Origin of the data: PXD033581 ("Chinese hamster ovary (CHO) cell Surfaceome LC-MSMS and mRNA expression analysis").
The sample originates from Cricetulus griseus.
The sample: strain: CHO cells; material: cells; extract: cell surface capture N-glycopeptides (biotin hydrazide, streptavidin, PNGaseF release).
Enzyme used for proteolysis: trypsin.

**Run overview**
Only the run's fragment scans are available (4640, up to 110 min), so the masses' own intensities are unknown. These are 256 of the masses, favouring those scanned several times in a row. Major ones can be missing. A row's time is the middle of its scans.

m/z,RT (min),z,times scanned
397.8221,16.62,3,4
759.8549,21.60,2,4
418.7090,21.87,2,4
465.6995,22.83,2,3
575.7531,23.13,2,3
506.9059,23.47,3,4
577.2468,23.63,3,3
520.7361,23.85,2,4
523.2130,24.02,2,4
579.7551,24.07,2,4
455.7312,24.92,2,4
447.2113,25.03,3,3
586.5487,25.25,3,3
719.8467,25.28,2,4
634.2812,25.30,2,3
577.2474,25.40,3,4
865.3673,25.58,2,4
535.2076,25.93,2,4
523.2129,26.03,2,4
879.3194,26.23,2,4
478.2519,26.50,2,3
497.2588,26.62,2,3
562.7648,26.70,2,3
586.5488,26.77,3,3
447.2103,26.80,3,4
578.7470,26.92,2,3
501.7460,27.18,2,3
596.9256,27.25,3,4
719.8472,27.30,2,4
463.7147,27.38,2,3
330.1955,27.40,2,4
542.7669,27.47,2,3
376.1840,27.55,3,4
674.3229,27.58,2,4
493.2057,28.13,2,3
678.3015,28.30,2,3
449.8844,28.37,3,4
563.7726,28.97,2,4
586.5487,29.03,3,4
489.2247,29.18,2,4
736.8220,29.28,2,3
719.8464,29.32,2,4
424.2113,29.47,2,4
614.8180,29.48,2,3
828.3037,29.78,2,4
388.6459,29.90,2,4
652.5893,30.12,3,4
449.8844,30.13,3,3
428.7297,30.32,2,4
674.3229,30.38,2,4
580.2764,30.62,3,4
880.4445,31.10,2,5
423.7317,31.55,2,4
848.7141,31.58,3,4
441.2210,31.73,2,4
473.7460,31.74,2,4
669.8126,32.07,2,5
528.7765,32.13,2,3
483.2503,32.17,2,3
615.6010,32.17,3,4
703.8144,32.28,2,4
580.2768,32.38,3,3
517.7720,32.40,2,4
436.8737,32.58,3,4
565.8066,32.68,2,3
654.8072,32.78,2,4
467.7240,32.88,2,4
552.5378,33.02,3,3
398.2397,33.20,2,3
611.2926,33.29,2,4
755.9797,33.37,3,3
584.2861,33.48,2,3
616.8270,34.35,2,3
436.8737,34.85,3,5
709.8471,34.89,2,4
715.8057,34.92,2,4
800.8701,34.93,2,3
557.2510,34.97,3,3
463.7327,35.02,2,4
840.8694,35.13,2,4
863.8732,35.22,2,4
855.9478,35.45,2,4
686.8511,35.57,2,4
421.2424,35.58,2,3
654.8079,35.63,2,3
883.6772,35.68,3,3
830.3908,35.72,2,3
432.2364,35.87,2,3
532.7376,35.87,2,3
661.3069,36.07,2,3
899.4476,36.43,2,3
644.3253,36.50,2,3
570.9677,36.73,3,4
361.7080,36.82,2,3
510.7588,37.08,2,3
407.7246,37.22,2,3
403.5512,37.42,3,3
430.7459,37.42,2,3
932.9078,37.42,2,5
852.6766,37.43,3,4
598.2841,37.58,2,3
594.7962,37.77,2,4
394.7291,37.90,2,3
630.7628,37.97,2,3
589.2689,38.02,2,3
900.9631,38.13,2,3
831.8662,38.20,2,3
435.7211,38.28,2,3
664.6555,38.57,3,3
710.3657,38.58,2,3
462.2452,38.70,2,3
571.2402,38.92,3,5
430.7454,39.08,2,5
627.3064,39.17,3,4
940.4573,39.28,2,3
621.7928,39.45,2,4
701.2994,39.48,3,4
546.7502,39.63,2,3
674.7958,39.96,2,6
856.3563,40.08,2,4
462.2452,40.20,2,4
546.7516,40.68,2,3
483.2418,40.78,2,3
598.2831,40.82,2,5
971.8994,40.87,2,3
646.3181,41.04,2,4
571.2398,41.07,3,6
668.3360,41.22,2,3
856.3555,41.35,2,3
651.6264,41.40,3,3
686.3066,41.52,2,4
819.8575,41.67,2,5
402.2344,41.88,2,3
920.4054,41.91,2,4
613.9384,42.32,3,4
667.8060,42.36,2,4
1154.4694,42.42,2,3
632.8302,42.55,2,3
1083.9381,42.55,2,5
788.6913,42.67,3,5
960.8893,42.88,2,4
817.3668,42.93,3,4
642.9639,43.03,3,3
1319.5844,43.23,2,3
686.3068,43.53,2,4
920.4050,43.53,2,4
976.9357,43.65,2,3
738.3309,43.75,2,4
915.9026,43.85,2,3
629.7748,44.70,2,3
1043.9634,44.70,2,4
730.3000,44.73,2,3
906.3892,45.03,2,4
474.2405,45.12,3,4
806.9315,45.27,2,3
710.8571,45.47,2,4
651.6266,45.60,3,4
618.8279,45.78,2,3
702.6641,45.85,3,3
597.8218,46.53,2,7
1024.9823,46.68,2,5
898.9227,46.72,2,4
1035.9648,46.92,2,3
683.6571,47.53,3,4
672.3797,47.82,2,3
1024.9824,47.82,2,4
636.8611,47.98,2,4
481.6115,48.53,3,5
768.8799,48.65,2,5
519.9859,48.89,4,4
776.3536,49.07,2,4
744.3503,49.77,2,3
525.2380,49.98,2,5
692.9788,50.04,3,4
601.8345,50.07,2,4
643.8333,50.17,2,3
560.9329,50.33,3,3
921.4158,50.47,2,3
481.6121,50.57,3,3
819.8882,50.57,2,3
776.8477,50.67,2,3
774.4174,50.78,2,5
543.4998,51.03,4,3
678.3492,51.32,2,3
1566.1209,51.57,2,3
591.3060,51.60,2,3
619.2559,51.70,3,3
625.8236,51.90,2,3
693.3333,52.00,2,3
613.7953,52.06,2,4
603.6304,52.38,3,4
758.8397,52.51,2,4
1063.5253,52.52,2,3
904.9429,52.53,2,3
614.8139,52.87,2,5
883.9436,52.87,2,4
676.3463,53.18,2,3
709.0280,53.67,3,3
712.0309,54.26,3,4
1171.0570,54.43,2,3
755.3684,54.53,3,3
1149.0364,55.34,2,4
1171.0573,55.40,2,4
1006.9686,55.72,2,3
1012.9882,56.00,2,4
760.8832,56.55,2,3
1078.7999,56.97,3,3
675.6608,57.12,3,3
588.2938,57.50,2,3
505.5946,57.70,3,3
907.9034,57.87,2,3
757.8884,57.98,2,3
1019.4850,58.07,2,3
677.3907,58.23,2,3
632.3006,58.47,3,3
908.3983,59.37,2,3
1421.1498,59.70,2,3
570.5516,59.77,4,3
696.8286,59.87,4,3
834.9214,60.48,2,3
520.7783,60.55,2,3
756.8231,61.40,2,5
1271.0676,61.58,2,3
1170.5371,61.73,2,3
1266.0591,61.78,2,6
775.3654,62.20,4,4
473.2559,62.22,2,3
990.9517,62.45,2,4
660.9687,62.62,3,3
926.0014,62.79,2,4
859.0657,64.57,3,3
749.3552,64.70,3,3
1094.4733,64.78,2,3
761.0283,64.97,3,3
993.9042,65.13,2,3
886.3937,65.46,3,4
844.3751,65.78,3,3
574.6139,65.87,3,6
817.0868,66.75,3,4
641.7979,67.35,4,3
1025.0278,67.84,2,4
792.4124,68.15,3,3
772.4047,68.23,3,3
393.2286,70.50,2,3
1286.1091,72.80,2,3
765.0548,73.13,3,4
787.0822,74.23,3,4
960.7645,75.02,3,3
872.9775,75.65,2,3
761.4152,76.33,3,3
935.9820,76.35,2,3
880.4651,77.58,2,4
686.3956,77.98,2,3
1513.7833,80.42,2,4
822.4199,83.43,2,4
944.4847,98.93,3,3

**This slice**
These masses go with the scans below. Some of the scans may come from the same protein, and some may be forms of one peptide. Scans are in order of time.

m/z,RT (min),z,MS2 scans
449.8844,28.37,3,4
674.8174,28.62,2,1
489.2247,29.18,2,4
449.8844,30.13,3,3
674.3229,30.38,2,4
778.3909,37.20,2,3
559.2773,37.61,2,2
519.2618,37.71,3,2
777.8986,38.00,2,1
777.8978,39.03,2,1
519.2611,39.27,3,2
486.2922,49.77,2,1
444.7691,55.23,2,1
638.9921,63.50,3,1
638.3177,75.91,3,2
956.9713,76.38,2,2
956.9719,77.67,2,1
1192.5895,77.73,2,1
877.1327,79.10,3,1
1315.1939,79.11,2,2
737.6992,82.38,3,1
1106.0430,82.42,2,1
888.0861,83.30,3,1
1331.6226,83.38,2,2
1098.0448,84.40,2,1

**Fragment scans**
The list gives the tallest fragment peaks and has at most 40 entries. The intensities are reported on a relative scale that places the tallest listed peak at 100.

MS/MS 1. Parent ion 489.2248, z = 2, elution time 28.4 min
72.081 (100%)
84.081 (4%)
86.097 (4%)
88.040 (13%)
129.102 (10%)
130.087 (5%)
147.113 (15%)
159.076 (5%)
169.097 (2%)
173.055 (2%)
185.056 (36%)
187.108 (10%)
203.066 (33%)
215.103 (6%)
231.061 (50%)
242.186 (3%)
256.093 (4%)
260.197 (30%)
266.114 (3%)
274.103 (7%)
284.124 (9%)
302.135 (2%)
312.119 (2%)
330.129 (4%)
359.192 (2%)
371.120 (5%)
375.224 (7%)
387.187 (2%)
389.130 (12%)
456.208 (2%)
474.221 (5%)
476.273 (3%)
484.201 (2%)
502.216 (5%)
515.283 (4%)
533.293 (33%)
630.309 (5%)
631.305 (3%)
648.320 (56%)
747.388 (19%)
Leading candidate: DDVN(+0.98)GTDLK
Confidence: 99%
From: Amino acid transporter heavy chain SLC3A2 (A0A8C2QQ95)
Fragment assignments:
72.081 immonium V
648.320 y6
231.061 b2
203.066 a2
533.293 y5
260.197 y2
747.388 y7
147.113 y1
88.040 a1
389.130 internal N(+0.98)GTD
187.108 internal DV-CO
129.102 y1-H2O
274.103 internal N(+0.98)GT
375.224 y3
215.103 internal DV
630.309 y6-H2O
159.076 internal GT
130.087 y1-NH3
330.129 b3
256.093 internal N(+0.98)GT-H2O
86.097 immonium L/I
84.081 immonium K-NH3
515.283 y5-H2O
242.186 y2-H2O
476.273 y4
302.135 a3
173.055 internal N(+0.98)G
312.119 b3-H2O
387.187 internal GTDL

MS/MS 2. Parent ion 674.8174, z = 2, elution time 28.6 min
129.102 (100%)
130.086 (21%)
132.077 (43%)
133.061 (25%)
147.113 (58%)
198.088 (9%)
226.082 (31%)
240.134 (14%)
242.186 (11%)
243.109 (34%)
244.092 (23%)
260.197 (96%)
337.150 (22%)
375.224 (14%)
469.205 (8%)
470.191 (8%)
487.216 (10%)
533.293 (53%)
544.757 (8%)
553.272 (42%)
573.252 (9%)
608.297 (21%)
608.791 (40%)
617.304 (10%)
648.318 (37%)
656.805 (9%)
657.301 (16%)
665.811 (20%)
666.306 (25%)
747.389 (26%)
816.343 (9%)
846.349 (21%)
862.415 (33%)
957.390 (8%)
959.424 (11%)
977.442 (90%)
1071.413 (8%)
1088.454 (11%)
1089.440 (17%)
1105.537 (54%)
Against scan 1, this peptide measures about 371.19 Da heavier. Recurring here: that scan's y1, y2, y3, y5, y6 and y7.
Leading candidate: N(+0.98)QKDDVN(+0.98)GTDLK
Confidence: 98%
From: Amino acid transporter heavy chain SLC3A2 (A0A8C2QQ95)
Fragment assignments:
129.102 y1-H2O
260.197 y2
977.442 y9
147.113 y1
1105.537 y10
533.293 y5
553.272 y10++
608.791 y11-NH3++
648.318 y6
862.415 y8
226.082 b2-H2O
747.389 y7
666.306 parent-NH3++
244.092 b2
130.086 y1-NH3
608.297 y11-H2O++
665.811 parent-H2O++
1089.440 b10
375.224 y3
242.186 y2-H2O
959.424 y9-H2O
487.216 b4
617.304 y11++
816.343 b7
1071.413 b10-H2O
544.757 y10-NH3++
469.205 b4-H2O
470.191 b4-NH3

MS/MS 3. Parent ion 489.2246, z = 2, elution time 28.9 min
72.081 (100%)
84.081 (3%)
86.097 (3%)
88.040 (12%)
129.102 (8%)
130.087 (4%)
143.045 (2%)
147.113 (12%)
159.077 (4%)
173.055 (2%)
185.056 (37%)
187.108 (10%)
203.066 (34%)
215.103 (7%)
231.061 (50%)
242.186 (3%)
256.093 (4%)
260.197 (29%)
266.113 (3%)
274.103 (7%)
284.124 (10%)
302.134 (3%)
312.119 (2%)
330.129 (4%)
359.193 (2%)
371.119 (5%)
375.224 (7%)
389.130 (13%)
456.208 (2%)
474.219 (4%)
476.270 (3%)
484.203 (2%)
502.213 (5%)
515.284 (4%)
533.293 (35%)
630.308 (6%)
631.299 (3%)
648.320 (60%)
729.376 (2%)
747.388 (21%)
The same precursor as scan 1. Recurring here: that scan's b3, y1, y2, y3, y4, y5, y6 and y7.
Leading candidate: DDVN(+0.98)GTDLK
Confidence: 99%
From: Amino acid transporter heavy chain SLC3A2 (A0A8C2QQ95)
Fragment assignments:
72.081 immonium V
648.320 y6
231.061 b2
533.293 y5
203.066 a2
260.197 y2
747.388 y7
389.130 internal N(+0.98)GTD
88.040 a1
147.113 y1
187.108 internal DV-CO
129.102 y1-H2O
375.224 y3
274.103 internal N(+0.98)GT
215.103 internal DV
630.308 y6-H2O
256.093 internal N(+0.98)GT-H2O
515.284 y5-H2O
130.087 y1-NH3
330.129 b3
159.077 internal GT
86.097 immonium L/I
84.081 immonium K-NH3
476.270 y4
302.134 a3
242.186 y2-H2O
631.299 y6-NH3
312.119 b3-H2O
729.376 y7-H2O
173.055 internal N(+0.98)G

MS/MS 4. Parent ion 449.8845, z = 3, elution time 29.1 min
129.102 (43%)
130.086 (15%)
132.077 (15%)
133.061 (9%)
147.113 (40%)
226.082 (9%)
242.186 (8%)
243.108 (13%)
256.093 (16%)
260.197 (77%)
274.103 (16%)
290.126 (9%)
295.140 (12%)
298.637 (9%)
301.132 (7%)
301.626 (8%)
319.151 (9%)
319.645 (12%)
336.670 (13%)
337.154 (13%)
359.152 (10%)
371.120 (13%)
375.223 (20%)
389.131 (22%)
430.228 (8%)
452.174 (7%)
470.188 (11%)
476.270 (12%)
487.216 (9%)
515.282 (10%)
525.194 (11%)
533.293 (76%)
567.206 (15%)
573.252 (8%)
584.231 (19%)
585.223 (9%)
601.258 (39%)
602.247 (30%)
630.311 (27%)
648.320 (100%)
Compared with scan 2, the neutral mass is about 0.99 Da lighter. The peaks in common include that scan's y1, y2, y3, y5 and y6. Moved by the same mass: scan 2's b2 to 243.108.
Leading candidate: NQKDDVN(+0.98)GTDLK
Confidence: 99%
From: Amino acid transporter heavy chain SLC3A2 (A0A8C2QQ95)
Fragment assignments:
648.320 y6
260.197 y2
533.293 y5
129.102 y1-H2O
147.113 y1
601.258 b5
630.311 y6-H2O
389.131 internal N(+0.98)GTD
375.223 y3
584.231 b5-NH3
274.103 internal N(+0.98)GT
256.093 internal N(+0.98)GT-H2O
130.086 y1-NH3
243.108 b2
476.270 y4
515.282 y5-H2O
487.216 b9++
226.082 b2-NH3
242.186 y2-H2O
301.132 b5++

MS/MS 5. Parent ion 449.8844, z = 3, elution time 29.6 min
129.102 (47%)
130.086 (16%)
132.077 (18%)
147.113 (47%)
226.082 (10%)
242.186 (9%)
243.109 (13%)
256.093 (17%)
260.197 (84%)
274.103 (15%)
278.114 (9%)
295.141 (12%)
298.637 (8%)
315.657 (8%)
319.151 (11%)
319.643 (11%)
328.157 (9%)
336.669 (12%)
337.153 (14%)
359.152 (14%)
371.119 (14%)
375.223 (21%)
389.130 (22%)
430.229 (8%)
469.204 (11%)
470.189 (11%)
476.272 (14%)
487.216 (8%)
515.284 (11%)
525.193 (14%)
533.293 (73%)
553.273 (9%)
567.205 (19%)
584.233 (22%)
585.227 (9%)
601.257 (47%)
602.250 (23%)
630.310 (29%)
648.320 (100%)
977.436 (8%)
Same precursor as scan 4. Recurring here: that scan's b5, b9++, y1, y2, y3, y4, y5 and y6.
Leading candidate: NQKDDVN(+0.98)GTDLK
Confidence: 99%
From: Amino acid transporter heavy chain SLC3A2 (A0A8C2QQ95)
Fragment assignments:
648.320 y6
260.197 y2
533.293 y5
147.113 y1
601.257 b5
129.102 y1-H2O
630.310 y6-H2O
584.233 b5-NH3
389.130 internal N(+0.98)GTD
375.223 y3
256.093 internal N(+0.98)GT-H2O
130.086 y1-NH3
274.103 internal N(+0.98)GT
476.272 y4
243.109 b2
515.284 y5-H2O
469.204 b4-NH3
226.082 b2-NH3
242.186 y2-H2O
553.273 y10++
977.436 y9
487.216 b9++
315.657 y6-H2O++

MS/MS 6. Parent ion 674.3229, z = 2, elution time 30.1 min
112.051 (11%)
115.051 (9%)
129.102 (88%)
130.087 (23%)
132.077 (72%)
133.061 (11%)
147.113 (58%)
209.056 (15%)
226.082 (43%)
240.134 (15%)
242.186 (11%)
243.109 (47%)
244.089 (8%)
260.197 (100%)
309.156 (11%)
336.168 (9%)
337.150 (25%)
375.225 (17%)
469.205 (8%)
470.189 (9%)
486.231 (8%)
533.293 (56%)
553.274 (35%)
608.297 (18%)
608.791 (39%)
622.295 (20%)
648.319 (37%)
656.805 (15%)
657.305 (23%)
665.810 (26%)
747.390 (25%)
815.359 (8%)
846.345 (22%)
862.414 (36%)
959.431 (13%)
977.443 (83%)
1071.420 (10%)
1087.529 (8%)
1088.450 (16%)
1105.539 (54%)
The same neutral mass as scan 5, in a different charge state. Recurring here: that scan's b2, y1, y2, y3, y5, y6, y9 and y10++.
Leading candidate: NQKDDVN(+0.98)GTDLK
Confidence: 99%
From: Amino acid transporter heavy chain SLC3A2 (A0A8C2QQ95)
Fragment assignments:
260.197 y2
129.102 y1-H2O
977.443 y9
147.113 y1
533.293 y5
1105.539 y10
243.109 b2
226.082 b2-NH3
608.791 y11-NH3++
648.319 y6
862.414 y8
553.274 y10++
665.810 parent-NH3++
747.390 y7
130.087 y1-NH3
608.297 y11-H2O++
375.225 y3
1088.450 b10
959.431 y9-H2O
242.186 y2-H2O
1071.420 b10-NH3
469.205 b4-NH3
486.231 b4
815.359 b7
1087.529 y10-H2O

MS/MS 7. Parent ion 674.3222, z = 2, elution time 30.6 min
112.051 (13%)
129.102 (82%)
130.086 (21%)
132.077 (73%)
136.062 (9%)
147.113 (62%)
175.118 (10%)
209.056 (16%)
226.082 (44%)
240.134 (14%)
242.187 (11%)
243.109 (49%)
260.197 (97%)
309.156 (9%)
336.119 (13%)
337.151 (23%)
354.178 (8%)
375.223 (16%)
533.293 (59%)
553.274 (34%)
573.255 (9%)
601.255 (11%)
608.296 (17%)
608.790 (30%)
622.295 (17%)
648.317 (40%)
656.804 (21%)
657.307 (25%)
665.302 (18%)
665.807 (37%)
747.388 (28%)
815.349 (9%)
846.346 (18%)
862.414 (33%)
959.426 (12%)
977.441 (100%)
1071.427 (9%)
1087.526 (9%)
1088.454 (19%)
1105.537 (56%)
The same precursor as scan 6. Shared peaks include that scan's y3, y5, y6, y7, y8, y9, y10 and y10++.
Leading candidate: NQKDDVN(+0.98)GTDLK
Confidence: 99%
From: Amino acid transporter heavy chain SLC3A2 (A0A8C2QQ95)
Fragment assignments:
977.441 y9
260.197 y2
129.102 y1-H2O
147.113 y1
533.293 y5
1105.537 y10
243.109 b2
226.082 b2-NH3
648.317 y6
665.807 parent-NH3++
553.274 y10++
862.414 y8
608.790 y11-NH3++
747.388 y7
130.086 y1-NH3
1088.454 b10
608.296 y11-H2O++
375.223 y3
959.426 y9-H2O
242.187 y2-H2O
601.255 b5
815.349 b7
1087.526 y10-H2O
1071.427 b10-NH3
354.178 b3-NH3

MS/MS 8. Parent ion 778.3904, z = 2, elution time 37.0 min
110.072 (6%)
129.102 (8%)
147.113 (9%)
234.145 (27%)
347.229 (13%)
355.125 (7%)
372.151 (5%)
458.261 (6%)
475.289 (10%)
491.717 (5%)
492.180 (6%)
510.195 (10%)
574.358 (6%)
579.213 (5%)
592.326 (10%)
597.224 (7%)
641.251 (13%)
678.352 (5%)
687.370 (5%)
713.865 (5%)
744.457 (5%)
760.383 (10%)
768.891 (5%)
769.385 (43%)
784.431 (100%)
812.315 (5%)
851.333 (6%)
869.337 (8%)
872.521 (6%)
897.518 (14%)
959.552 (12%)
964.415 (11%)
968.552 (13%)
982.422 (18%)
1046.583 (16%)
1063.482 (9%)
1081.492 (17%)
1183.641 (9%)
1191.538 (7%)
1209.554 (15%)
Leading candidate: EAGN(+0.98)HSSGAGLVQISK
Confidence: 95%
From: Cation-dependent mannose-6-phosphate receptor (M6pr, A0A8C2MCD2)
Fragment assignments:
769.385 parent-H2O++
234.145 y2
982.422 b11
1081.492 b12
1046.583 y11
1209.554 b13
347.229 y3
959.552 y10
964.415 b11-H2O
475.289 y4
592.326 y12++
510.195 b5
147.113 y1
1183.641 y12
1063.482 b12-H2O
129.102 y1-H2O
869.337 b10
597.224 b6
355.125 b4-H2O
1191.538 b13-H2O
492.180 b5-H2O
458.261 y4-NH3
574.358 y5
851.333 b10-H2O
110.072 immonium H
872.521 y9
812.315 b9
491.717 b11++
713.865 y15++
579.213 b6-H2O
678.352 y14++
744.457 y7

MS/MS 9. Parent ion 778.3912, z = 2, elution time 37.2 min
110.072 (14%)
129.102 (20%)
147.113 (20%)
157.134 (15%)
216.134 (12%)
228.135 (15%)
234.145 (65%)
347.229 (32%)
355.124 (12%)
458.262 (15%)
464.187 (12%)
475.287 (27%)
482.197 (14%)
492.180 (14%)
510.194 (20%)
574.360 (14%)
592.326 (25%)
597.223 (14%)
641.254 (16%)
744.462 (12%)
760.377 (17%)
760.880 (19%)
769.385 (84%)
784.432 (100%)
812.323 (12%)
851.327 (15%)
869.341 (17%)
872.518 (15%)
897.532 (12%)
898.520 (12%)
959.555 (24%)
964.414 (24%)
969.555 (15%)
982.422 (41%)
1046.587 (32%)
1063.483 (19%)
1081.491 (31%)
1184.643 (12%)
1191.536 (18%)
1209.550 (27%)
The same precursor as scan 8 and at about the same time. The peaks in common include scan 8's y3, y4, y5, y7, y9, y10, y11 and y12++.
Leading candidate: EAGN(+0.98)HSSGAGLVQISK
Confidence: 95%
From: Cation-dependent mannose-6-phosphate receptor (M6pr, A0A8C2MCD2)
Fragment assignments:
769.385 parent-H2O++
234.145 y2
982.422 b11
347.229 y3
1046.587 y11
1081.491 b12
1209.550 b13
475.287 y4
592.326 y12++
959.555 y10
964.414 b11-H2O
147.113 y1
510.194 b5
129.102 y1-H2O
1063.483 b12-H2O
1191.536 b13-H2O
869.341 b10
851.327 b10-H2O
872.518 y9
228.135 internal VQ
458.262 y4-NH3
110.072 immonium H
492.180 b5-H2O
597.223 b6
482.197 a5
574.360 y5
812.323 b9
216.134 y2-H2O
355.124 b4-H2O
744.462 y7

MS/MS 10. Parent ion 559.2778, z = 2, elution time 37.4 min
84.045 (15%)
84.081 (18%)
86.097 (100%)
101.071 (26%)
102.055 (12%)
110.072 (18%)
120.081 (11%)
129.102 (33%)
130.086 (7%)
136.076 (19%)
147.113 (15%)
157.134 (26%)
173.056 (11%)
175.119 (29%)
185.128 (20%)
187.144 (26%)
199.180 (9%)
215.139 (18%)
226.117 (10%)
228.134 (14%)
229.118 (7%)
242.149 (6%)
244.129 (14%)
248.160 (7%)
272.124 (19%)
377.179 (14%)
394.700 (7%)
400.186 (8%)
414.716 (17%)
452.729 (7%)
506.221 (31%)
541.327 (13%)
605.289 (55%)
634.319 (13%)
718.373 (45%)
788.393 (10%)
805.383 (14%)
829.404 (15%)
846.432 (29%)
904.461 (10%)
Leading candidate: DGVQLVESN(+0.98)R
Confidence: 99%
From: Fibroblast growth factor receptor (Fgfr1, A0A9J7F4U9)
Fragment assignments:
86.097 immonium L/I
605.289 y5
718.373 y6
506.221 y4
175.119 y1
846.432 y7
101.071 immonium Q
272.124 b3
414.716 y7-H2O++
829.404 y7-NH3
84.045 immonium E-H2O
377.179 y3
244.129 a3
228.134 internal VQ
102.055 immonium E
173.056 b2
400.186 b4
229.118 internal VE
242.149 internal QL

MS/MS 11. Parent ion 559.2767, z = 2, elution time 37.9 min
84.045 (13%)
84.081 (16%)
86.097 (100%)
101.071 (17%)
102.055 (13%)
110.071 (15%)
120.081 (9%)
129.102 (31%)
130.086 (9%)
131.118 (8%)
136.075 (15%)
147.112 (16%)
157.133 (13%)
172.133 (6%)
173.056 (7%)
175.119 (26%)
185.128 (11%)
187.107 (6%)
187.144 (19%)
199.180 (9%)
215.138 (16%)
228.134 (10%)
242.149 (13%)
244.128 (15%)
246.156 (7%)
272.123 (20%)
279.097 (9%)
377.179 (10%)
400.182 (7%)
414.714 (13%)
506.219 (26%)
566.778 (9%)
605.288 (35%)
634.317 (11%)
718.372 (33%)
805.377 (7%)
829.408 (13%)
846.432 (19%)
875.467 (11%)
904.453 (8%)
The same precursor as scan 10. The peaks in common include scan 10's b3, b4, y1, y3, y4, y5, y6 and y7.
Leading candidate: DGVQLVESN(+0.98)R
Confidence: 98%
From: Fibroblast growth factor receptor (Fgfr1, A0A9J7F4U9)
Fragment assignments:
86.097 immonium L/I
605.288 y5
718.372 y6
175.119 y1
506.219 y4
272.123 b3
846.432 y7
101.071 immonium Q
244.128 a3
102.055 immonium E
829.408 y7-NH3
84.045 immonium E-H2O
242.149 internal QL
414.714 y7-H2O++
377.179 y3
228.134 internal VQ
400.182 b4
173.056 b2

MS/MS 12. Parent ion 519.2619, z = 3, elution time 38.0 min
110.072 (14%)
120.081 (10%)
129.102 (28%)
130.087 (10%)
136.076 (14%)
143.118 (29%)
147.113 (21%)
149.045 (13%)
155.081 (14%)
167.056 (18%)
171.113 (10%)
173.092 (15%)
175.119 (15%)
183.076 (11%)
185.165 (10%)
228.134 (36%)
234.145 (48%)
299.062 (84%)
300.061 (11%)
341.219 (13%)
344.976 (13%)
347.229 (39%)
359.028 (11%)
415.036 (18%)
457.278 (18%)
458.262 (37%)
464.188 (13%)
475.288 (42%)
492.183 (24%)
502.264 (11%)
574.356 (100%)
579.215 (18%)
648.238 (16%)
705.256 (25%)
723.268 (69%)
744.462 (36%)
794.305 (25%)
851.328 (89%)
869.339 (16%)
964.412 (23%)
The same neutral mass as scan 8, at another charge. Recurring here: that scan's b10, y1, y2, y3, y4, y5 and y7.
Leading candidate: EAGN(+0.98)HSSGAGLVQISK
Confidence: 85%
From: Cation-dependent mannose-6-phosphate receptor (M6pr, A0A8C2MCD2)
Fragment assignments:
574.356 y5
851.328 b10-H2O
723.268 b8-H2O
234.145 y2
475.288 y4
347.229 y3
458.262 y4-NH3
228.134 internal VQ
744.462 y7
143.118 internal GL-CO
129.102 y1-H2O
794.305 b9-H2O
492.183 b5-H2O
964.412 b11-H2O
147.113 y1
457.278 y4-H2O
579.215 b6-H2O
869.339 b10
173.092 a2
110.072 immonium H
341.219 internal LVQ
183.076 b2-H2O
171.113 internal GL
130.087 y1-NH3

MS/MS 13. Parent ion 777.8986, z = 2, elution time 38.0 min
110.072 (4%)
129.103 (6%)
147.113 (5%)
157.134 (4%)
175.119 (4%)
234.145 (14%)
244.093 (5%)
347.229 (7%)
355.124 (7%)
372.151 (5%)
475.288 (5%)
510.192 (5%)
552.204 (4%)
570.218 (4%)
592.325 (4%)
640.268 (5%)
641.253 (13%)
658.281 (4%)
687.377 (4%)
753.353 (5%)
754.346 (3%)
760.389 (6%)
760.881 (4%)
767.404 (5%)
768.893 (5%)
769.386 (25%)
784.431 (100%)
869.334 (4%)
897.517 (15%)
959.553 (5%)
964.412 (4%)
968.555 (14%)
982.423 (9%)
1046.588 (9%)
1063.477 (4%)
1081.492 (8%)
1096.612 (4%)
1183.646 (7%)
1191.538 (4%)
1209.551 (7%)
Against scan 12, this peptide measures about 0.98 Da lighter. Recurring here: that scan's y1, y2, y3 and y4.
Leading candidate: EAGNHSSGAGLVQISK
Confidence: 90%
From: Cation-dependent mannose-6-phosphate receptor (M6pr, A0A8C2MCD2)
Fragment assignments:
769.386 parent-NH3++
234.145 y2
1046.588 y11
355.124 b4-NH3
347.229 y3
1183.646 y12
129.103 y1-H2O
959.553 y10
475.288 y4
147.113 y1
768.893 parent-H2O++
372.151 b4
110.072 immonium H
592.325 y12++
964.412 b11-NH3
1063.477 b12-NH3
1191.538 b13-NH3

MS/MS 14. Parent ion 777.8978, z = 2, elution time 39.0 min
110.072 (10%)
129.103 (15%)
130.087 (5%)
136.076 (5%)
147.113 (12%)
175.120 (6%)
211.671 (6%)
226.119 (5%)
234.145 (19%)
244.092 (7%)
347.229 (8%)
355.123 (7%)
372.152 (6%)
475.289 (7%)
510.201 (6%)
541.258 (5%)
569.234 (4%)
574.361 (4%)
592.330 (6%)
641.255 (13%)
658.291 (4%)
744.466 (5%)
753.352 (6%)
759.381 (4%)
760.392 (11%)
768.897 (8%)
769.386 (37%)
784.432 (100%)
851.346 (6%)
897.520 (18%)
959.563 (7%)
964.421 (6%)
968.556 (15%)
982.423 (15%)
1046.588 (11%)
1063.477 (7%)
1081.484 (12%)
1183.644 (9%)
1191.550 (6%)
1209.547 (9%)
Same precursor as scan 13. Shared peaks include that scan's y1, y2, y3, y4, y10, y11, y12 and y12++.
Leading candidate: EAGNHSSGAGLVQISK
Confidence: 99%
From: Cation-dependent mannose-6-phosphate receptor (M6pr, A0A8C2MCD2)
Fragment assignments:
769.386 parent-NH3++
234.145 y2
129.103 y1-H2O
147.113 y1
1046.588 y11
110.072 immonium H
1183.644 y12
347.229 y3
768.897 parent-H2O++
475.289 y4
355.123 b4-NH3
959.563 y10
1063.477 b12-NH3
592.330 y12++
1191.550 b13-NH3
964.421 b11-NH3
372.152 b4
130.087 y1-NH3
744.466 y7
574.361 y5

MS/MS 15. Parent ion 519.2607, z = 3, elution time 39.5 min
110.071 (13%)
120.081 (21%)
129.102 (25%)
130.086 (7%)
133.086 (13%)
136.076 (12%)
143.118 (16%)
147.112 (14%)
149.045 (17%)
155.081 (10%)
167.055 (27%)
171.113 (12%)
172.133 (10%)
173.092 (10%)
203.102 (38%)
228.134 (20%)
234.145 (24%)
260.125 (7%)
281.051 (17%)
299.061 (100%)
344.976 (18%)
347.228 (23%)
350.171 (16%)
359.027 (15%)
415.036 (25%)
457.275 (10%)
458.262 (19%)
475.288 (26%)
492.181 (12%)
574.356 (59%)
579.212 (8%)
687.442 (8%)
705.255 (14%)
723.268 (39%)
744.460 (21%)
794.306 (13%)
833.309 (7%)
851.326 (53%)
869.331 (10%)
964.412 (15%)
Same precursor as scan 12, but 2 min later. Recurring here: scan 12's b10, y1, y2, y3, y4, y5 and y7.
Leading candidate: EAGN(+0.98)HSSGAGLVQISK
Confidence: 80%
From: Cation-dependent mannose-6-phosphate receptor (M6pr, A0A8C2MCD2), if the peptide is right
Fragment assignments:
574.356 y5
851.326 b10-H2O
723.268 b8-H2O
475.288 y4
129.102 y1-H2O
234.145 y2
347.228 y3
744.460 y7
228.134 internal VQ
458.262 y4-NH3
143.118 internal GL-CO
964.412 b11-H2O
147.112 y1
110.071 immonium H
794.306 b9-H2O
171.113 internal GL
492.181 b5-H2O
869.331 b10
173.092 a2
457.275 y4-H2O
579.212 b6-H2O
687.442 y6
130.086 y1-NH3

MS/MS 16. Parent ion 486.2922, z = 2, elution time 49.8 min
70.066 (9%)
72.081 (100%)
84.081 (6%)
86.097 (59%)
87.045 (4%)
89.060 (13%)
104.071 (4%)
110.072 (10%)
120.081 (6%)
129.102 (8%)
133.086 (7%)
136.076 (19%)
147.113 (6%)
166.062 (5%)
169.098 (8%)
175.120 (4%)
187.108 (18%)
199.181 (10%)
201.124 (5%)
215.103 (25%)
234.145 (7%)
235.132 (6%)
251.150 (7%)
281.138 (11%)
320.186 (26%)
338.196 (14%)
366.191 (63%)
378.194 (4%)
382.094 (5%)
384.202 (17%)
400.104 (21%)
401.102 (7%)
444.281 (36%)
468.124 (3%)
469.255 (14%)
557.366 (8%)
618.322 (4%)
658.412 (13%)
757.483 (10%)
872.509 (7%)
Leading candidate: VN(+0.98)VTLPLSK
Confidence: 99%
From: Interleukin-17 receptor A (Il17ra, A0A8C2QG30)
Fragment assignments:
72.081 immonium V
86.097 immonium L/I
444.281 y4
215.103 b2
187.108 a2
658.412 y6
757.483 y7
70.066 immonium P
557.366 y5
129.102 y1-H2O
234.145 y2
872.509 y8
147.113 y1
84.081 immonium K-NH3
201.124 internal VT

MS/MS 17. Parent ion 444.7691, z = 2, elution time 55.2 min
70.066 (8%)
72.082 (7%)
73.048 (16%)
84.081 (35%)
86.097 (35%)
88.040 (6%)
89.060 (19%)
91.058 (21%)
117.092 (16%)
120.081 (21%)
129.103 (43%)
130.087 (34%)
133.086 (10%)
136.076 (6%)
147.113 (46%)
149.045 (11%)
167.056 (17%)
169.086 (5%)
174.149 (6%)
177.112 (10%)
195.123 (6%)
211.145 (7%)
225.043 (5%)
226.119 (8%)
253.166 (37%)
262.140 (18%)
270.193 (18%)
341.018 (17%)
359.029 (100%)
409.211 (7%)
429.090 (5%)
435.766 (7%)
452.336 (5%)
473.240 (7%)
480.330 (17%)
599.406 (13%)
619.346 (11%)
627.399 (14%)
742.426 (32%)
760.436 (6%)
Leading candidate: LRPLFN(+0.98)K
Confidence: 98%
From: Cation-dependent mannose-6-phosphate receptor (M6pr, A0A8C2MCD2)
Fragment assignments:
147.113 y1
129.103 y1-H2O
253.166 b2-NH3
84.081 immonium K-NH3
86.097 immonium L/I
130.087 y1-NH3
742.426 b6
120.081 immonium F
270.193 b2
262.140 y2
480.330 b4
627.399 b5
599.406 a5
619.346 y5
70.066 immonium P
211.145 internal PL
435.766 parent-H2O++
473.240 internal PLFN(+0.98)
409.211 y3
452.336 a4

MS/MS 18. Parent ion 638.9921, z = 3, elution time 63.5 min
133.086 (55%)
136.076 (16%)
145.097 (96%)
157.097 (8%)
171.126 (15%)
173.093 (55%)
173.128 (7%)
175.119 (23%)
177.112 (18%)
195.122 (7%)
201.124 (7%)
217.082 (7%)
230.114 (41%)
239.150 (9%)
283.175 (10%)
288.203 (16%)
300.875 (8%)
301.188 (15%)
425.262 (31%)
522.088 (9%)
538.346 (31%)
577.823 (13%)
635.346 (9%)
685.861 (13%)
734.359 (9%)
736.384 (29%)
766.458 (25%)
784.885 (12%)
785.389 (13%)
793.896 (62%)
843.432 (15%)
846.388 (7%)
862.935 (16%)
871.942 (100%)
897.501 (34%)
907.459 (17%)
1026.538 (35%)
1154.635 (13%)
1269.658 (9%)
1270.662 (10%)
Leading candidate: TAGVN(+0.98)TTDKEMEVLHLR
Confidence: 99%
From: Fibroblast growth factor receptor (Fgfr1, A0A9J7F4U9)
Fragment assignments:
871.942 y15++
145.097 a2
793.896 y13++
173.093 b2
230.114 b3
1026.538 y8
897.501 y7
425.262 y3
538.346 y4
736.384 y12++
766.458 y6
175.119 y1
907.459 y16++
288.203 y2
862.935 y15-H2O++
843.432 y14++
1154.635 y9
685.861 y11++
577.823 y9++
785.389 y13-NH3++
784.885 y13-H2O++
1270.662 y10 isotope
1269.658 y10
157.097 internal GV
217.082 internal N(+0.98)T

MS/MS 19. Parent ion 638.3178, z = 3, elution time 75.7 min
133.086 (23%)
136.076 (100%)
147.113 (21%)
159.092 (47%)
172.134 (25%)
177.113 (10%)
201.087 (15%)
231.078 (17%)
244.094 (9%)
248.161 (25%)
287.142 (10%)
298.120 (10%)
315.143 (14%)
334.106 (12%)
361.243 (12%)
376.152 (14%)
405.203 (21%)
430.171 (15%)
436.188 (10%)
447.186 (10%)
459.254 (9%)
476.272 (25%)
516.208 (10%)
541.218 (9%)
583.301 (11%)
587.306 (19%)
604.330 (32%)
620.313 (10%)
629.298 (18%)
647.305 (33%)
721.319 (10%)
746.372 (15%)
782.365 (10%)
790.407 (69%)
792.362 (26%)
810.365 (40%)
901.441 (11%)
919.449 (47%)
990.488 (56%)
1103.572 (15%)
Leading candidate: LM(+15.99)DASLYLAEWQN(+0.98)ITK
Confidence: 99%
From: Amino acid transporter heavy chain SLC3A2 (A0A8C2QQ95)
Fragment assignments:
136.076 immonium Y
790.407 y6
990.488 y8
159.092 immonium W
919.449 y7
810.365 b7
647.305 b6
604.330 y5
792.362 b7-H2O
248.161 y2
476.272 y4
147.113 y1
587.306 y5-NH3
629.298 b6-H2O
430.171 internal WQN(+0.98)
201.087 internal AE
746.372 b7-CH4SO
1103.572 y9
376.152 b3
315.143 internal WQ
361.243 y3
334.106 internal M(+15.99)DA
901.441 y7-H2O
447.186 b4
516.208 b5-H2O
244.094 internal QN(+0.98)

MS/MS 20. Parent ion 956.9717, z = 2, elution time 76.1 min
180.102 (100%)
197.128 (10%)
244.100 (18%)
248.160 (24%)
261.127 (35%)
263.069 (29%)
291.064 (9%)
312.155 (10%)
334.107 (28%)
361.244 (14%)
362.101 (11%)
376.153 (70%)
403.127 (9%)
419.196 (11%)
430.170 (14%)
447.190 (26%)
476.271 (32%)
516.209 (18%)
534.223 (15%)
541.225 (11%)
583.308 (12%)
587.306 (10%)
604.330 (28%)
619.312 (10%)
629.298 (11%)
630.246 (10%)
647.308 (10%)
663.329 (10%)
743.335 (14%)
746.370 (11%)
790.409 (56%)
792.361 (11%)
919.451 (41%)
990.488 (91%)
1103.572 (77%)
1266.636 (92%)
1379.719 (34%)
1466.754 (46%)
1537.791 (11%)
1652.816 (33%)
Same neutral mass as scan 19, in a different charge state and at about the same time. Shared peaks include scan 19's y2, y3, y4, y5, y6, y7, y8 and y9.
Leading candidate: LM(+15.99)DASLYLAEWQN(+0.98)ITK
Confidence: 99%
From: Amino acid transporter heavy chain SLC3A2 (A0A8C2QQ95)
Fragment assignments:
1266.636 y10
990.488 y8
1103.572 y9
376.153 b3
790.409 y6
1466.754 y12
919.451 y7
261.127 b2
1379.719 y11
1652.816 y14
476.271 y4
263.069 internal M(+15.99)D
604.330 y5
334.107 internal M(+15.99)DA
447.190 b4
248.160 y2
516.209 b5-H2O
534.223 b5
430.170 internal WQN(+0.98)
361.244 y3
583.308 b6-CH4SO
629.298 b6-H2O
419.196 a4
1537.791 y13
746.370 b7-CH4SO
792.361 b7-H2O
647.308 b6
619.312 a6
312.155 b3-CH4SO
587.306 y5-NH3
197.128 b2-CH4SO

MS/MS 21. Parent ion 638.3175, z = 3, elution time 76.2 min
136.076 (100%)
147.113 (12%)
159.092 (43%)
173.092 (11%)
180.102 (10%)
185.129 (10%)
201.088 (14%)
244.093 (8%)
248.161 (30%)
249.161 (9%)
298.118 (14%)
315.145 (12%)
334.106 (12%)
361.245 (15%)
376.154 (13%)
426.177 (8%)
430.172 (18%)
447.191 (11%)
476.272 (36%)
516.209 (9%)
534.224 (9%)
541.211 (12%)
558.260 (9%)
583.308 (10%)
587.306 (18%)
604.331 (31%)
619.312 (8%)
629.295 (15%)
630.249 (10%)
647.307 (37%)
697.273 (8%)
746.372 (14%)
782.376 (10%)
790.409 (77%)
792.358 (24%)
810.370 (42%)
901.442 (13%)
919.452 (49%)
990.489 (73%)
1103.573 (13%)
The same precursor as scan 19. The peaks in common include that scan's y2, y3, y4, y5, y6, y7, y8 and y9.
Leading candidate: LM(+15.99)DASLYLAEWQN(+0.98)ITK
Confidence: 99%
From: Amino acid transporter heavy chain SLC3A2 (A0A8C2QQ95)
Fragment assignments:
136.076 immonium Y
790.409 y6
990.489 y8
919.452 y7
159.092 immonium W
810.370 b7
647.307 b6
476.272 y4
604.331 y5
248.161 y2
792.358 b7-H2O
430.172 internal WQN(+0.98)
587.306 y5-NH3
629.295 b6-H2O
361.245 y3
201.088 internal AE
746.372 b7-CH4SO
376.154 b3
1103.573 y9
901.442 y7-H2O
147.113 y1
334.106 internal M(+15.99)DA
315.145 internal WQ
447.191 b4
173.092 internal AE-CO
185.129 internal LA
782.376 a7
583.308 b6-CH4SO
534.224 b5
516.209 b5-H2O
619.312 a6
244.093 internal QN(+0.98)

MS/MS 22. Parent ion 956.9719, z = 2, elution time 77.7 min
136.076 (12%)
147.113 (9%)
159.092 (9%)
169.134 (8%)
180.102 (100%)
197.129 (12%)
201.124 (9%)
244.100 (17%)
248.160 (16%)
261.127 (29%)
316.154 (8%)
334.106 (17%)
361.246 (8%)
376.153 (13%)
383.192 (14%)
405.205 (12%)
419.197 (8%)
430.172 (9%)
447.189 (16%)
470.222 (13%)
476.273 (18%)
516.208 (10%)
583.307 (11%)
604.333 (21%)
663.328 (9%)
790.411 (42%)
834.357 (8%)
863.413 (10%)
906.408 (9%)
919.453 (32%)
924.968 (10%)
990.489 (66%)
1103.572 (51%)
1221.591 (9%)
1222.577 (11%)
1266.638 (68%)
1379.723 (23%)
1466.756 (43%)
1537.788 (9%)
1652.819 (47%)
Same precursor as scan 20, but 2 min later. The peaks in common include scan 20's y7, y8, y9, y10, y11, y12, y13 and y14.
Leading candidate: LM(+15.99)DASLYLAEWQN(+0.98)ITK
Confidence: 99%
From: Amino acid transporter heavy chain SLC3A2 (A0A8C2QQ95)
Fragment assignments:
1266.638 y10
990.489 y8
1103.572 y9
1652.819 y14
1466.756 y12
790.411 y6
919.453 y7
261.127 b2
1379.723 y11
604.333 y5
476.273 y4
334.106 internal M(+15.99)DA
248.160 y2
447.189 b4
383.192 b4-CH4SO
376.153 b3
470.222 b5-CH4SO
197.129 b2-CH4SO
136.076 immonium Y
583.307 b6-CH4SO
924.968 parent-CH4SO++
516.208 b5-H2O
159.092 immonium W
201.124 internal SL
1537.788 y13
147.113 y1
430.172 internal WQN(+0.98)
361.246 y3
419.197 a4

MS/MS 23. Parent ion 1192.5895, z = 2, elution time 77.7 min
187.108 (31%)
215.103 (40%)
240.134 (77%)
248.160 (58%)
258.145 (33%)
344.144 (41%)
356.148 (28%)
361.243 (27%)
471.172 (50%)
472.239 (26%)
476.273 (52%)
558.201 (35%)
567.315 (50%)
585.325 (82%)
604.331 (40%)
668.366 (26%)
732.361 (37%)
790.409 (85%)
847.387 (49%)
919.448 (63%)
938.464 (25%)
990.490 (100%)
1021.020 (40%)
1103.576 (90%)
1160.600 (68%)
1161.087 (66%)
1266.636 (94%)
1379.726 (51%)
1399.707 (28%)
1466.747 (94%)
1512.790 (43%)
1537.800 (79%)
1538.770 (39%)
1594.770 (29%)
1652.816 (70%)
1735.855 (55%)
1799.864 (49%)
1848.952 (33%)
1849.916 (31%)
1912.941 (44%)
Compared with scan 19, this peptide measures about 471.23 Da heavier. Recurring here: scan 19's y2, y3, y4, y5, y6, y7, y8 and y9. Shifted by that mass: that scan's b3 to 847.387 (b7 here).
Leading candidate: DVEKLM(+15.99)DASLYLAEWQN(+0.98)ITK
Confidence: 99%
From: Amino acid transporter heavy chain SLC3A2 (A0A8C2QQ95)
Fragment assignments:
990.490 y8
1266.636 y10
1466.747 y12
1103.576 y9
790.409 y6
585.325 b5
1537.800 y13
240.134 internal EK-H2O
1652.816 y14
919.448 y7
248.160 y2
1735.855 y15-CH4SO
476.273 y4
1379.726 y11
567.315 b5-H2O
847.387 b7
1799.864 y15
1912.941 y16
344.144 b3
1021.020 y17++
215.103 b2
604.331 y5
732.361 b6
258.145 internal EK
187.108 a2
1594.770 b14
361.243 y3
668.366 b6-CH4SO
472.239 b4

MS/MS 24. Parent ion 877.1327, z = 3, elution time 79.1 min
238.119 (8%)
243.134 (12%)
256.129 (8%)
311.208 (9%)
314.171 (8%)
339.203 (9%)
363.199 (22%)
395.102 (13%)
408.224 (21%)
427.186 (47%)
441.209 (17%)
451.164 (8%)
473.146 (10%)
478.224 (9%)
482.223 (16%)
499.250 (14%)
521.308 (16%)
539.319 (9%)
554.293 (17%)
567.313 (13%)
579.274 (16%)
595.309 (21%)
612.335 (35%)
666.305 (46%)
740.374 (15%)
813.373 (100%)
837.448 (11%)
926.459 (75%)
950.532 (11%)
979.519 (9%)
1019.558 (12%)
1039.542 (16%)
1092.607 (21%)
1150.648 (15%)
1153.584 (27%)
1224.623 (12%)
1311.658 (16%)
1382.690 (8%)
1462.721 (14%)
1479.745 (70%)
Leading candidate: LEAANLPAGISLPASANLLFSTN(+0.98)STR
Confidence: 99%
From: Amino acid transporter heavy chain SLC3A2 (A0A8C2QQ95)
Fragment assignments:
813.373 y7
926.459 y8
1479.745 y14
666.305 y6
612.335 b6
1153.584 y10
363.199 y3
595.309 b6-NH3
441.209 internal PASAN
554.293 internal PASANL
1039.542 y9
1311.658 y12
579.274 y5
482.223 b5-NH3
740.374 y14++
1150.648 b12
499.250 b5
1462.721 y14-NH3
243.134 b2
1224.623 y11
1019.558 b11-H2O
837.448 b9
950.532 b10
478.224 y4
339.203 internal LPAG
539.319 internal PAGISL
238.119 internal PAS-H2O
1382.690 y13
314.171 b3
256.129 internal PAS

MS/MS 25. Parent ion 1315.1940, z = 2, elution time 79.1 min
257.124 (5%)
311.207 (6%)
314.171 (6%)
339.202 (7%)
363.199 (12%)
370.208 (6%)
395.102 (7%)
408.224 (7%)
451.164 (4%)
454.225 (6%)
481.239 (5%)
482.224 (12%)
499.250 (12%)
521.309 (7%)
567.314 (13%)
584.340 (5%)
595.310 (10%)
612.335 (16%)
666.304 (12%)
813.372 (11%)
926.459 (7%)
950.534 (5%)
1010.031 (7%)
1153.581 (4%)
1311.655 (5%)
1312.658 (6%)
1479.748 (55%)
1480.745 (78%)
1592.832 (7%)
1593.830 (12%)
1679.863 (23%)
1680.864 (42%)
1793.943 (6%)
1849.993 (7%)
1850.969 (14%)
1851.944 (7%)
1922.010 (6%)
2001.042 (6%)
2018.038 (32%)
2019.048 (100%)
The same neutral mass as scan 24, at another charge and at about the same time. Recurring here: that scan's b10, y3, y6, y7, y8, y10, y12 and y14.
Leading candidate: LEAANLPAGISLPASANLLFSTN(+0.98)STR
Confidence: 95%
From: Amino acid transporter heavy chain SLC3A2 (A0A8C2QQ95)
Fragment assignments:
1480.745 y14 isotope
1479.748 y14
1680.864 y16 isotope
2018.038 y20
1679.863 y16
612.335 b6
1593.830 y15 isotope
482.224 b5-NH3
363.199 y3
666.304 y6
499.250 b5
813.372 y7
595.310 b6-NH3
926.459 y8
339.202 internal LPAG
1592.832 y15
314.171 b3
370.208 internal AANL
1312.658 y12 isotope
2001.042 y20-NH3
584.340 a6
257.124 internal AAN
481.239 b5-H2O
1311.655 y12
950.534 b10
1153.581 y10

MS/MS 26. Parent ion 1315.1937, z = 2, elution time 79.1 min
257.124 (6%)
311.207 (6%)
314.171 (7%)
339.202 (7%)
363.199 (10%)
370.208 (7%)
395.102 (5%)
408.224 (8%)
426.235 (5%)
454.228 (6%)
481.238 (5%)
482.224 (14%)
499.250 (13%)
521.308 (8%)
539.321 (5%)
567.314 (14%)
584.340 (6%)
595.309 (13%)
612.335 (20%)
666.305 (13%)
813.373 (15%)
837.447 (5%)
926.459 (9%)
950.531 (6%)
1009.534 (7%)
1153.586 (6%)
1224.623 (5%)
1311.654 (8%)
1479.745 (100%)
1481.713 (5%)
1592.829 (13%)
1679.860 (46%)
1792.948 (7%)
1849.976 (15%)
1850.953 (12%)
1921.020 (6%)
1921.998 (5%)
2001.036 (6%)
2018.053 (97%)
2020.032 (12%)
Same precursor as scan 25 and at about the same time. The peaks in common include that scan's y7, y8, y10, y12, y14, y15, y16 and y20.
Leading candidate: LEAANLPAGISLPASANLLFSTN(+0.98)STR
Confidence: 95%
From: Amino acid transporter heavy chain SLC3A2 (A0A8C2QQ95)
Fragment assignments:
1479.745 y14
2018.053 y20
1679.860 y16
612.335 b6
1849.976 y18
813.373 y7
482.224 b5-NH3
666.305 y6
1592.829 y15
499.250 b5
595.309 b6-NH3
363.199 y3
926.459 y8
1311.654 y12
1792.948 y17
1009.534 y20++
339.202 internal LPAG
370.208 internal AANL
314.171 b3
584.340 a6
1153.586 y10
950.531 b10
2001.036 y20-NH3
257.124 internal AAN
481.238 b5-H2O
1224.623 y11
837.447 b9
539.321 internal PAGISL
426.235 internal PAGIS

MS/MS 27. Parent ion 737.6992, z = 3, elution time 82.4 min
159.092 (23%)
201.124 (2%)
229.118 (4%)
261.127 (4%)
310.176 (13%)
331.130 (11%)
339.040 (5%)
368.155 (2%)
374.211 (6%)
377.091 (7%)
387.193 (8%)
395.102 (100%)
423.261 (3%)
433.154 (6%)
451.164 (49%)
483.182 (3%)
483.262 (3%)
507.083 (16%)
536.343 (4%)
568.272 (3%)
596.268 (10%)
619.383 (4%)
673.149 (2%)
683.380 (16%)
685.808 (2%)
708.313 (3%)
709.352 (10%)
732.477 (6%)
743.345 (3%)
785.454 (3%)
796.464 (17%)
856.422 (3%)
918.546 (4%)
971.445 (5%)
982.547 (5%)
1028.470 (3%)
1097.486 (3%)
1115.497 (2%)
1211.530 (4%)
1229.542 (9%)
Leading candidate: IN(+0.98)ETHIFN(+0.98)GSNWIM(+15.99)LIYK
Confidence: 98%
From: Cation-dependent mannose-6-phosphate receptor (M6pr, A0A8C2MCD2)
Fragment assignments:
159.092 immonium W
796.464 y6
683.380 y5
310.176 y2
709.352 b6
596.268 b5
1229.542 b11
374.211 internal IM(+15.99)L
982.547 y7
971.445 b8
536.343 y4
229.118 b2
918.546 y7-CH4SO
1211.530 b11-H2O
619.383 y5-CH4SO
568.272 a5
1097.486 b10-H2O
483.182 internal N(+0.98)ETH
708.313 b12++
423.261 y3
1028.470 b9
483.262 y7-NH3++
856.422 b7
201.124 a2
1115.497 b10
368.155 internal ETH

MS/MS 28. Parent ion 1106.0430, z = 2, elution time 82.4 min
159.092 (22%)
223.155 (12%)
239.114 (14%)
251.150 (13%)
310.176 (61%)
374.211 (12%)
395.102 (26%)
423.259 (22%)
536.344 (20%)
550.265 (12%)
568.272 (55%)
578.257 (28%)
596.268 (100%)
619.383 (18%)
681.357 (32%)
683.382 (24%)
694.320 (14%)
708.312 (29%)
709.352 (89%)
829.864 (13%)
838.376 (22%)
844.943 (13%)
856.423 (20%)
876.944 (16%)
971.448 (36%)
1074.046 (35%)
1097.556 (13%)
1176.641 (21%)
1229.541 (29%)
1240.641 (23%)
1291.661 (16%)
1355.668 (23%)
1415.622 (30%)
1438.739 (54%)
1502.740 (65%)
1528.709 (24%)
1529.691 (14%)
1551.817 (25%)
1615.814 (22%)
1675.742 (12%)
The same neutral mass as scan 27, at another charge and at about the same time. Shared peaks include that scan's b7, b8, b11, b12++, y2, y3, y4 and y5.
Leading candidate: IN(+0.98)ETHIFN(+0.98)GSNWIM(+15.99)LIYK
Confidence: 95%
From: Cation-dependent mannose-6-phosphate receptor (M6pr, A0A8C2MCD2)
Fragment assignments:
596.268 b5
709.352 b6
1502.740 y12
310.176 y2
568.272 a5
1438.739 y12-CH4SO
971.448 b8
1074.046 parent-CH4SO++
681.357 a6
1415.622 b12
1229.541 b11
708.312 b12++
578.257 b5-H2O
1551.817 y13-CH4SO
1528.709 b13
683.382 y5
1240.641 y10
1355.668 y11
159.092 immonium W
838.376 b14++
1615.814 y13
423.259 y3
1176.641 y10-CH4SO
856.423 b7
536.344 y4
619.383 y5-CH4SO
876.944 y14++
1291.661 y11-CH4SO
239.114 internal TH
251.150 internal HI
844.943 y14-CH4SO++
829.864 b14-NH3++
223.155 internal HI-CO
1675.742 b14
374.211 internal IM(+15.99)L

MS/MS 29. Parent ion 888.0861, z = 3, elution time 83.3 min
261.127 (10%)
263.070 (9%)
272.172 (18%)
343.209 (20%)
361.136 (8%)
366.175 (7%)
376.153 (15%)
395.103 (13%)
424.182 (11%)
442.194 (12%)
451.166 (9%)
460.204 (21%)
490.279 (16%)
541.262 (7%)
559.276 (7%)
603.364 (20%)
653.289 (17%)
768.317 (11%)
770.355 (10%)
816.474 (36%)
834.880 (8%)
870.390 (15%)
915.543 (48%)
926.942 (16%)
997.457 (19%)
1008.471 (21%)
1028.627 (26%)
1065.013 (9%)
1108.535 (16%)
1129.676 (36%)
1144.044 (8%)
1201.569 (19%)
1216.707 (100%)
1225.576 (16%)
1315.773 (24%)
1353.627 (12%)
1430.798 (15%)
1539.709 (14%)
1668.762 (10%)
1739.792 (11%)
Against scan 19, the neutral mass is about 749.30 Da heavier. Shared peaks include scan 19's b3. Moved by the same mass: scan 19's y2 to 997.457 (y8 here), y4 to 1225.576 (y10 here), y5 to 1353.627 (y11 here), y6 to 1539.709 (y12 here), y7 to 1668.762 (y13 here).
Leading candidate: LM(+15.99)DASLYLAEWQN(+0.98)ITKN(+0.98)FSEDR
Confidence: 95%
From: Amino acid transporter heavy chain SLC3A2 (A0A8C2QQ95)
Fragment assignments:
1008.471 y16++
1201.569 y20++
997.457 y8
653.289 y5
1225.576 y10
926.942 y15++
1108.535 y18++
376.153 b3
870.390 y14++
1539.709 y12
1353.627 y11
768.317 y6
1739.792 y14
770.355 y12++
261.127 b2
1668.762 y13
1065.013 y17++
1144.044 y19++
834.880 y13++

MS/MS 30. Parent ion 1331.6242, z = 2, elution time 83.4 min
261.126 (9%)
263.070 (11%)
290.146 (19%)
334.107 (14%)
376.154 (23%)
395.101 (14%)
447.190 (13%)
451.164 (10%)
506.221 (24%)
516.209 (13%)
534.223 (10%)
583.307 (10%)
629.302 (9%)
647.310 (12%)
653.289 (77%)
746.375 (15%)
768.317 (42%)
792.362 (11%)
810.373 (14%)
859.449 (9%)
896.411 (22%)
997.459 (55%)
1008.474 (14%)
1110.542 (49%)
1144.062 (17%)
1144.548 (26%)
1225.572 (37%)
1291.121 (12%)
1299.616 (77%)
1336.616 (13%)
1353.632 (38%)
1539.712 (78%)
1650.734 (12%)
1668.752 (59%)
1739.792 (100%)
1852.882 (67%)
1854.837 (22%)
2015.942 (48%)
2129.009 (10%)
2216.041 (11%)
The same neutral mass as scan 29, at another charge and at about the same time. Shared peaks include scan 29's y6, y8, y10, y11, y12, y13, y14 and y16++.
Leading candidate: LM(+15.99)DASLYLAEWQN(+0.98)ITKN(+0.98)FSEDR
Confidence: 99%
From: Amino acid transporter heavy chain SLC3A2 (A0A8C2QQ95)
Fragment assignments:
1739.792 y14
1539.712 y12
1299.616 parent-CH4SO++
653.289 y5
1852.882 y15
1668.752 y13
997.459 y8
1110.542 y9
2015.942 y16
768.317 y6
1353.632 y11
1225.572 y10
506.221 y4
376.154 b3
896.411 y7
290.146 y2
746.375 b7-CH4SO
334.107 internal M(+15.99)DA
1008.474 y16++
810.373 b7
1336.616 y11-NH3
447.190 b4
516.209 b5-H2O
1650.734 y13-H2O
647.310 b6
2216.041 y18
792.362 b7-H2O
263.070 internal M(+15.99)D
534.223 b5
2129.009 y17
583.307 b6-CH4SO
261.126 b2
629.302 b6-H2O

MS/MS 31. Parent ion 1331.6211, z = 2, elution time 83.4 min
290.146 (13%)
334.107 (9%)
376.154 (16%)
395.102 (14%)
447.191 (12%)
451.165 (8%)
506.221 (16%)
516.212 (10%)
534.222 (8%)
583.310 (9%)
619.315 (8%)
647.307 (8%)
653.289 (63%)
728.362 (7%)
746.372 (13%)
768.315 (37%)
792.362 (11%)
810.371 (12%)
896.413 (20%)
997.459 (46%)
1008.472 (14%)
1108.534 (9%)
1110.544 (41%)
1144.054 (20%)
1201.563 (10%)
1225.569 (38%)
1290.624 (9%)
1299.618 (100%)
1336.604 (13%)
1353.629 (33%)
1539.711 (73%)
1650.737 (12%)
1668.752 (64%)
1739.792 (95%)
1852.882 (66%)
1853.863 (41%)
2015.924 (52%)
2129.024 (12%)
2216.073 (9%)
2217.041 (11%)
Same precursor as scan 30 and at about the same time. Shared peaks include that scan's y11, y12, y13, y14, y15, y16, y16++ and y17.
Leading candidate: LM(+15.99)DASLYLAEWQN(+0.98)ITKN(+0.98)FSEDR
Confidence: 99%
From: Amino acid transporter heavy chain SLC3A2 (A0A8C2QQ95)
Fragment assignments:
1299.618 parent-CH4SO++
1739.792 y14
1539.711 y12
1852.882 y15
1668.752 y13
653.289 y5
2015.924 y16
997.459 y8
1110.544 y9
1225.569 y10
768.315 y6
1353.629 y11
896.413 y7
1144.054 y19++
506.221 y4
376.154 b3
1008.472 y16++
290.146 y2
746.372 b7-CH4SO
1336.604 y11-NH3
447.191 b4
2129.024 y17
810.371 b7
1650.737 y13-H2O
792.362 b7-H2O
516.212 b5-H2O
1201.563 y20++
334.107 internal M(+15.99)DA
583.310 b6-CH4SO
1108.534 y18++
647.307 b6
619.315 a6
534.222 b5

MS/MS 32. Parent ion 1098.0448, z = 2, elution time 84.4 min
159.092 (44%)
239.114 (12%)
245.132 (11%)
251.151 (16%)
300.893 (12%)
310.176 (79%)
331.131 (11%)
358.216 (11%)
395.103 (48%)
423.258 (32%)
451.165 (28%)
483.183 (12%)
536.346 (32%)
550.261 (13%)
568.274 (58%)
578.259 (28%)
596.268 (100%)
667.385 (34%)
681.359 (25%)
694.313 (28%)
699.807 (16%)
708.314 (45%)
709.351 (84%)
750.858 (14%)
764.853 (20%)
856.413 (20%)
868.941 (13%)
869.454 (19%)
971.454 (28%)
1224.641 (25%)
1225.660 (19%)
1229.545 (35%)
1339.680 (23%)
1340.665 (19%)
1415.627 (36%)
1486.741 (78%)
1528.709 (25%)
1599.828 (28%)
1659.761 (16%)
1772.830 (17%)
Compared with scan 28, this peptide measures about 16.00 Da lighter. Recurring here: scan 28's b8, b11, b12, b12++, b13, y2, y3 and y4. Moved by the same mass: scan 28's b14 to 1659.761, y5 to 667.385, y10 to 1224.641, y11 to 1339.680, y12 to 1486.741.
Leading candidate: IN(+0.98)ETHIFN(+0.98)GSNWIMLIYK
Confidence: 95%
From: Cation-dependent mannose-6-phosphate receptor (M6pr, A0A8C2MCD2)
Fragment assignments:
596.268 b5
709.351 b6
310.176 y2
1486.741 y12
568.274 a5
708.314 b12++
159.092 immonium W
1415.627 b12
1229.545 b11
667.385 y5
536.346 y4
423.258 y3
1599.828 y13
578.259 b5-H2O
971.454 b8
1528.709 b13
681.359 a6
1224.641 y10
1339.680 y11
764.853 b13++
856.413 b7
1772.830 b15
1659.761 b14
251.151 internal HI
699.807 b12-NH3++
868.941 y14++
239.114 internal TH
483.183 internal N(+0.98)ETH
245.132 internal IM
358.216 internal IML

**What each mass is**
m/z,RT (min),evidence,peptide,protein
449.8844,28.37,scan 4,NQKDDVN(+0.98)GTDLK,Amino acid transporter heavy chain SLC3A2 (A0A8C2QQ95)
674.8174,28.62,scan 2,N(+0.98)QKDDVN(+0.98)GTDLK,Amino acid transporter heavy chain SLC3A2 (A0A8C2QQ95)
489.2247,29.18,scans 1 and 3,DDVN(+0.98)GTDLK,Amino acid transporter heavy chain SLC3A2 (A0A8C2QQ95)
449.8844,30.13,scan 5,NQKDDVN(+0.98)GTDLK,Amino acid transporter heavy chain SLC3A2 (A0A8C2QQ95)
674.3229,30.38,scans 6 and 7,NQKDDVN(+0.98)GTDLK,Amino acid transporter heavy chain SLC3A2 (A0A8C2QQ95)
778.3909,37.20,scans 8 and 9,EAGN(+0.98)HSSGAGLVQISK,M6pr
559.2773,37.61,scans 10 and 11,DGVQLVESN(+0.98)R,Fgfr1
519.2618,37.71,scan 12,EAGN(+0.98)HSSGAGLVQISK,M6pr
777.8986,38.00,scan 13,EAGNHSSGAGLVQISK,M6pr
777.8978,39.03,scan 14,EAGNHSSGAGLVQISK,M6pr
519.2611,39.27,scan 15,EAGN(+0.98)HSSGAGLVQISK (uncertain),"M6pr, if the peptide is right"
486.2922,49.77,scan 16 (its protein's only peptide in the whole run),VN(+0.98)VTLPLSK,Il17ra (rests on one peptide)
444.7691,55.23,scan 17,LRPLFN(+0.98)K,M6pr
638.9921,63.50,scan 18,TAGVN(+0.98)TTDKEMEVLHLR,Fgfr1
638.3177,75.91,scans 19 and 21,LM(+15.99)DASLYLAEWQN(+0.98)ITK,Amino acid transporter heavy chain SLC3A2 (A0A8C2QQ95)
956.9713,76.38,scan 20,LM(+15.99)DASLYLAEWQN(+0.98)ITK,Amino acid transporter heavy chain SLC3A2 (A0A8C2QQ95)
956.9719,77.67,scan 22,LM(+15.99)DASLYLAEWQN(+0.98)ITK,Amino acid transporter heavy chain SLC3A2 (A0A8C2QQ95)
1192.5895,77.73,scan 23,DVEKLM(+15.99)DASLYLAEWQN(+0.98)ITK,Amino acid transporter heavy chain SLC3A2 (A0A8C2QQ95)
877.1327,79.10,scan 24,LEAANLPAGISLPASANLLFSTN(+0.98)STR,Amino acid transporter heavy chain SLC3A2 (A0A8C2QQ95)
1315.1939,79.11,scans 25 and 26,LEAANLPAGISLPASANLLFSTN(+0.98)STR,Amino acid transporter heavy chain SLC3A2 (A0A8C2QQ95)
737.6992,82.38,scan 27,IN(+0.98)ETHIFN(+0.98)GSNWIM(+15.99)LIYK,M6pr
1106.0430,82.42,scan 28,IN(+0.98)ETHIFN(+0.98)GSNWIM(+15.99)LIYK,M6pr
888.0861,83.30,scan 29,LM(+15.99)DASLYLAEWQN(+0.98)ITKN(+0.98)FSEDR,Amino acid transporter heavy chain SLC3A2 (A0A8C2QQ95)
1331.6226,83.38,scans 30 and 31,LM(+15.99)DASLYLAEWQN(+0.98)ITKN(+0.98)FSEDR,Amino acid transporter heavy chain SLC3A2 (A0A8C2QQ95)
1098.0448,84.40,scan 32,IN(+0.98)ETHIFN(+0.98)GSNWIMLIYK,M6pr

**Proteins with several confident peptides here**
- Scans 1, 2, 3, 4, 5, 6, 7, 19, 20, 21, 22, 23, 24, 25, 26, 29, 30 and 31: 6 peptides of Amino acid transporter heavy chain SLC3A2 (A0A8C2QQ95). These scans cover residues 201-212, 284-309 and 517-542 of its 572 residues.
- Scans 8, 9, 12, 13, 14, 17, 27, 28 and 32: 3 peptides of Cation-dependent mannose-6-phosphate receptor (M6pr, A0A8C2MCD2). These scans cover residues 53-59, 81-96 and 107-124 of its 278 residues. Scan 15 may belong here too.
- Scans 10, 11 and 18: 2 peptides of Fibroblast growth factor receptor (Fgfr1, A0A9J7F4U9). These scans cover residues 69-78 and 313-329 of its 822 residues.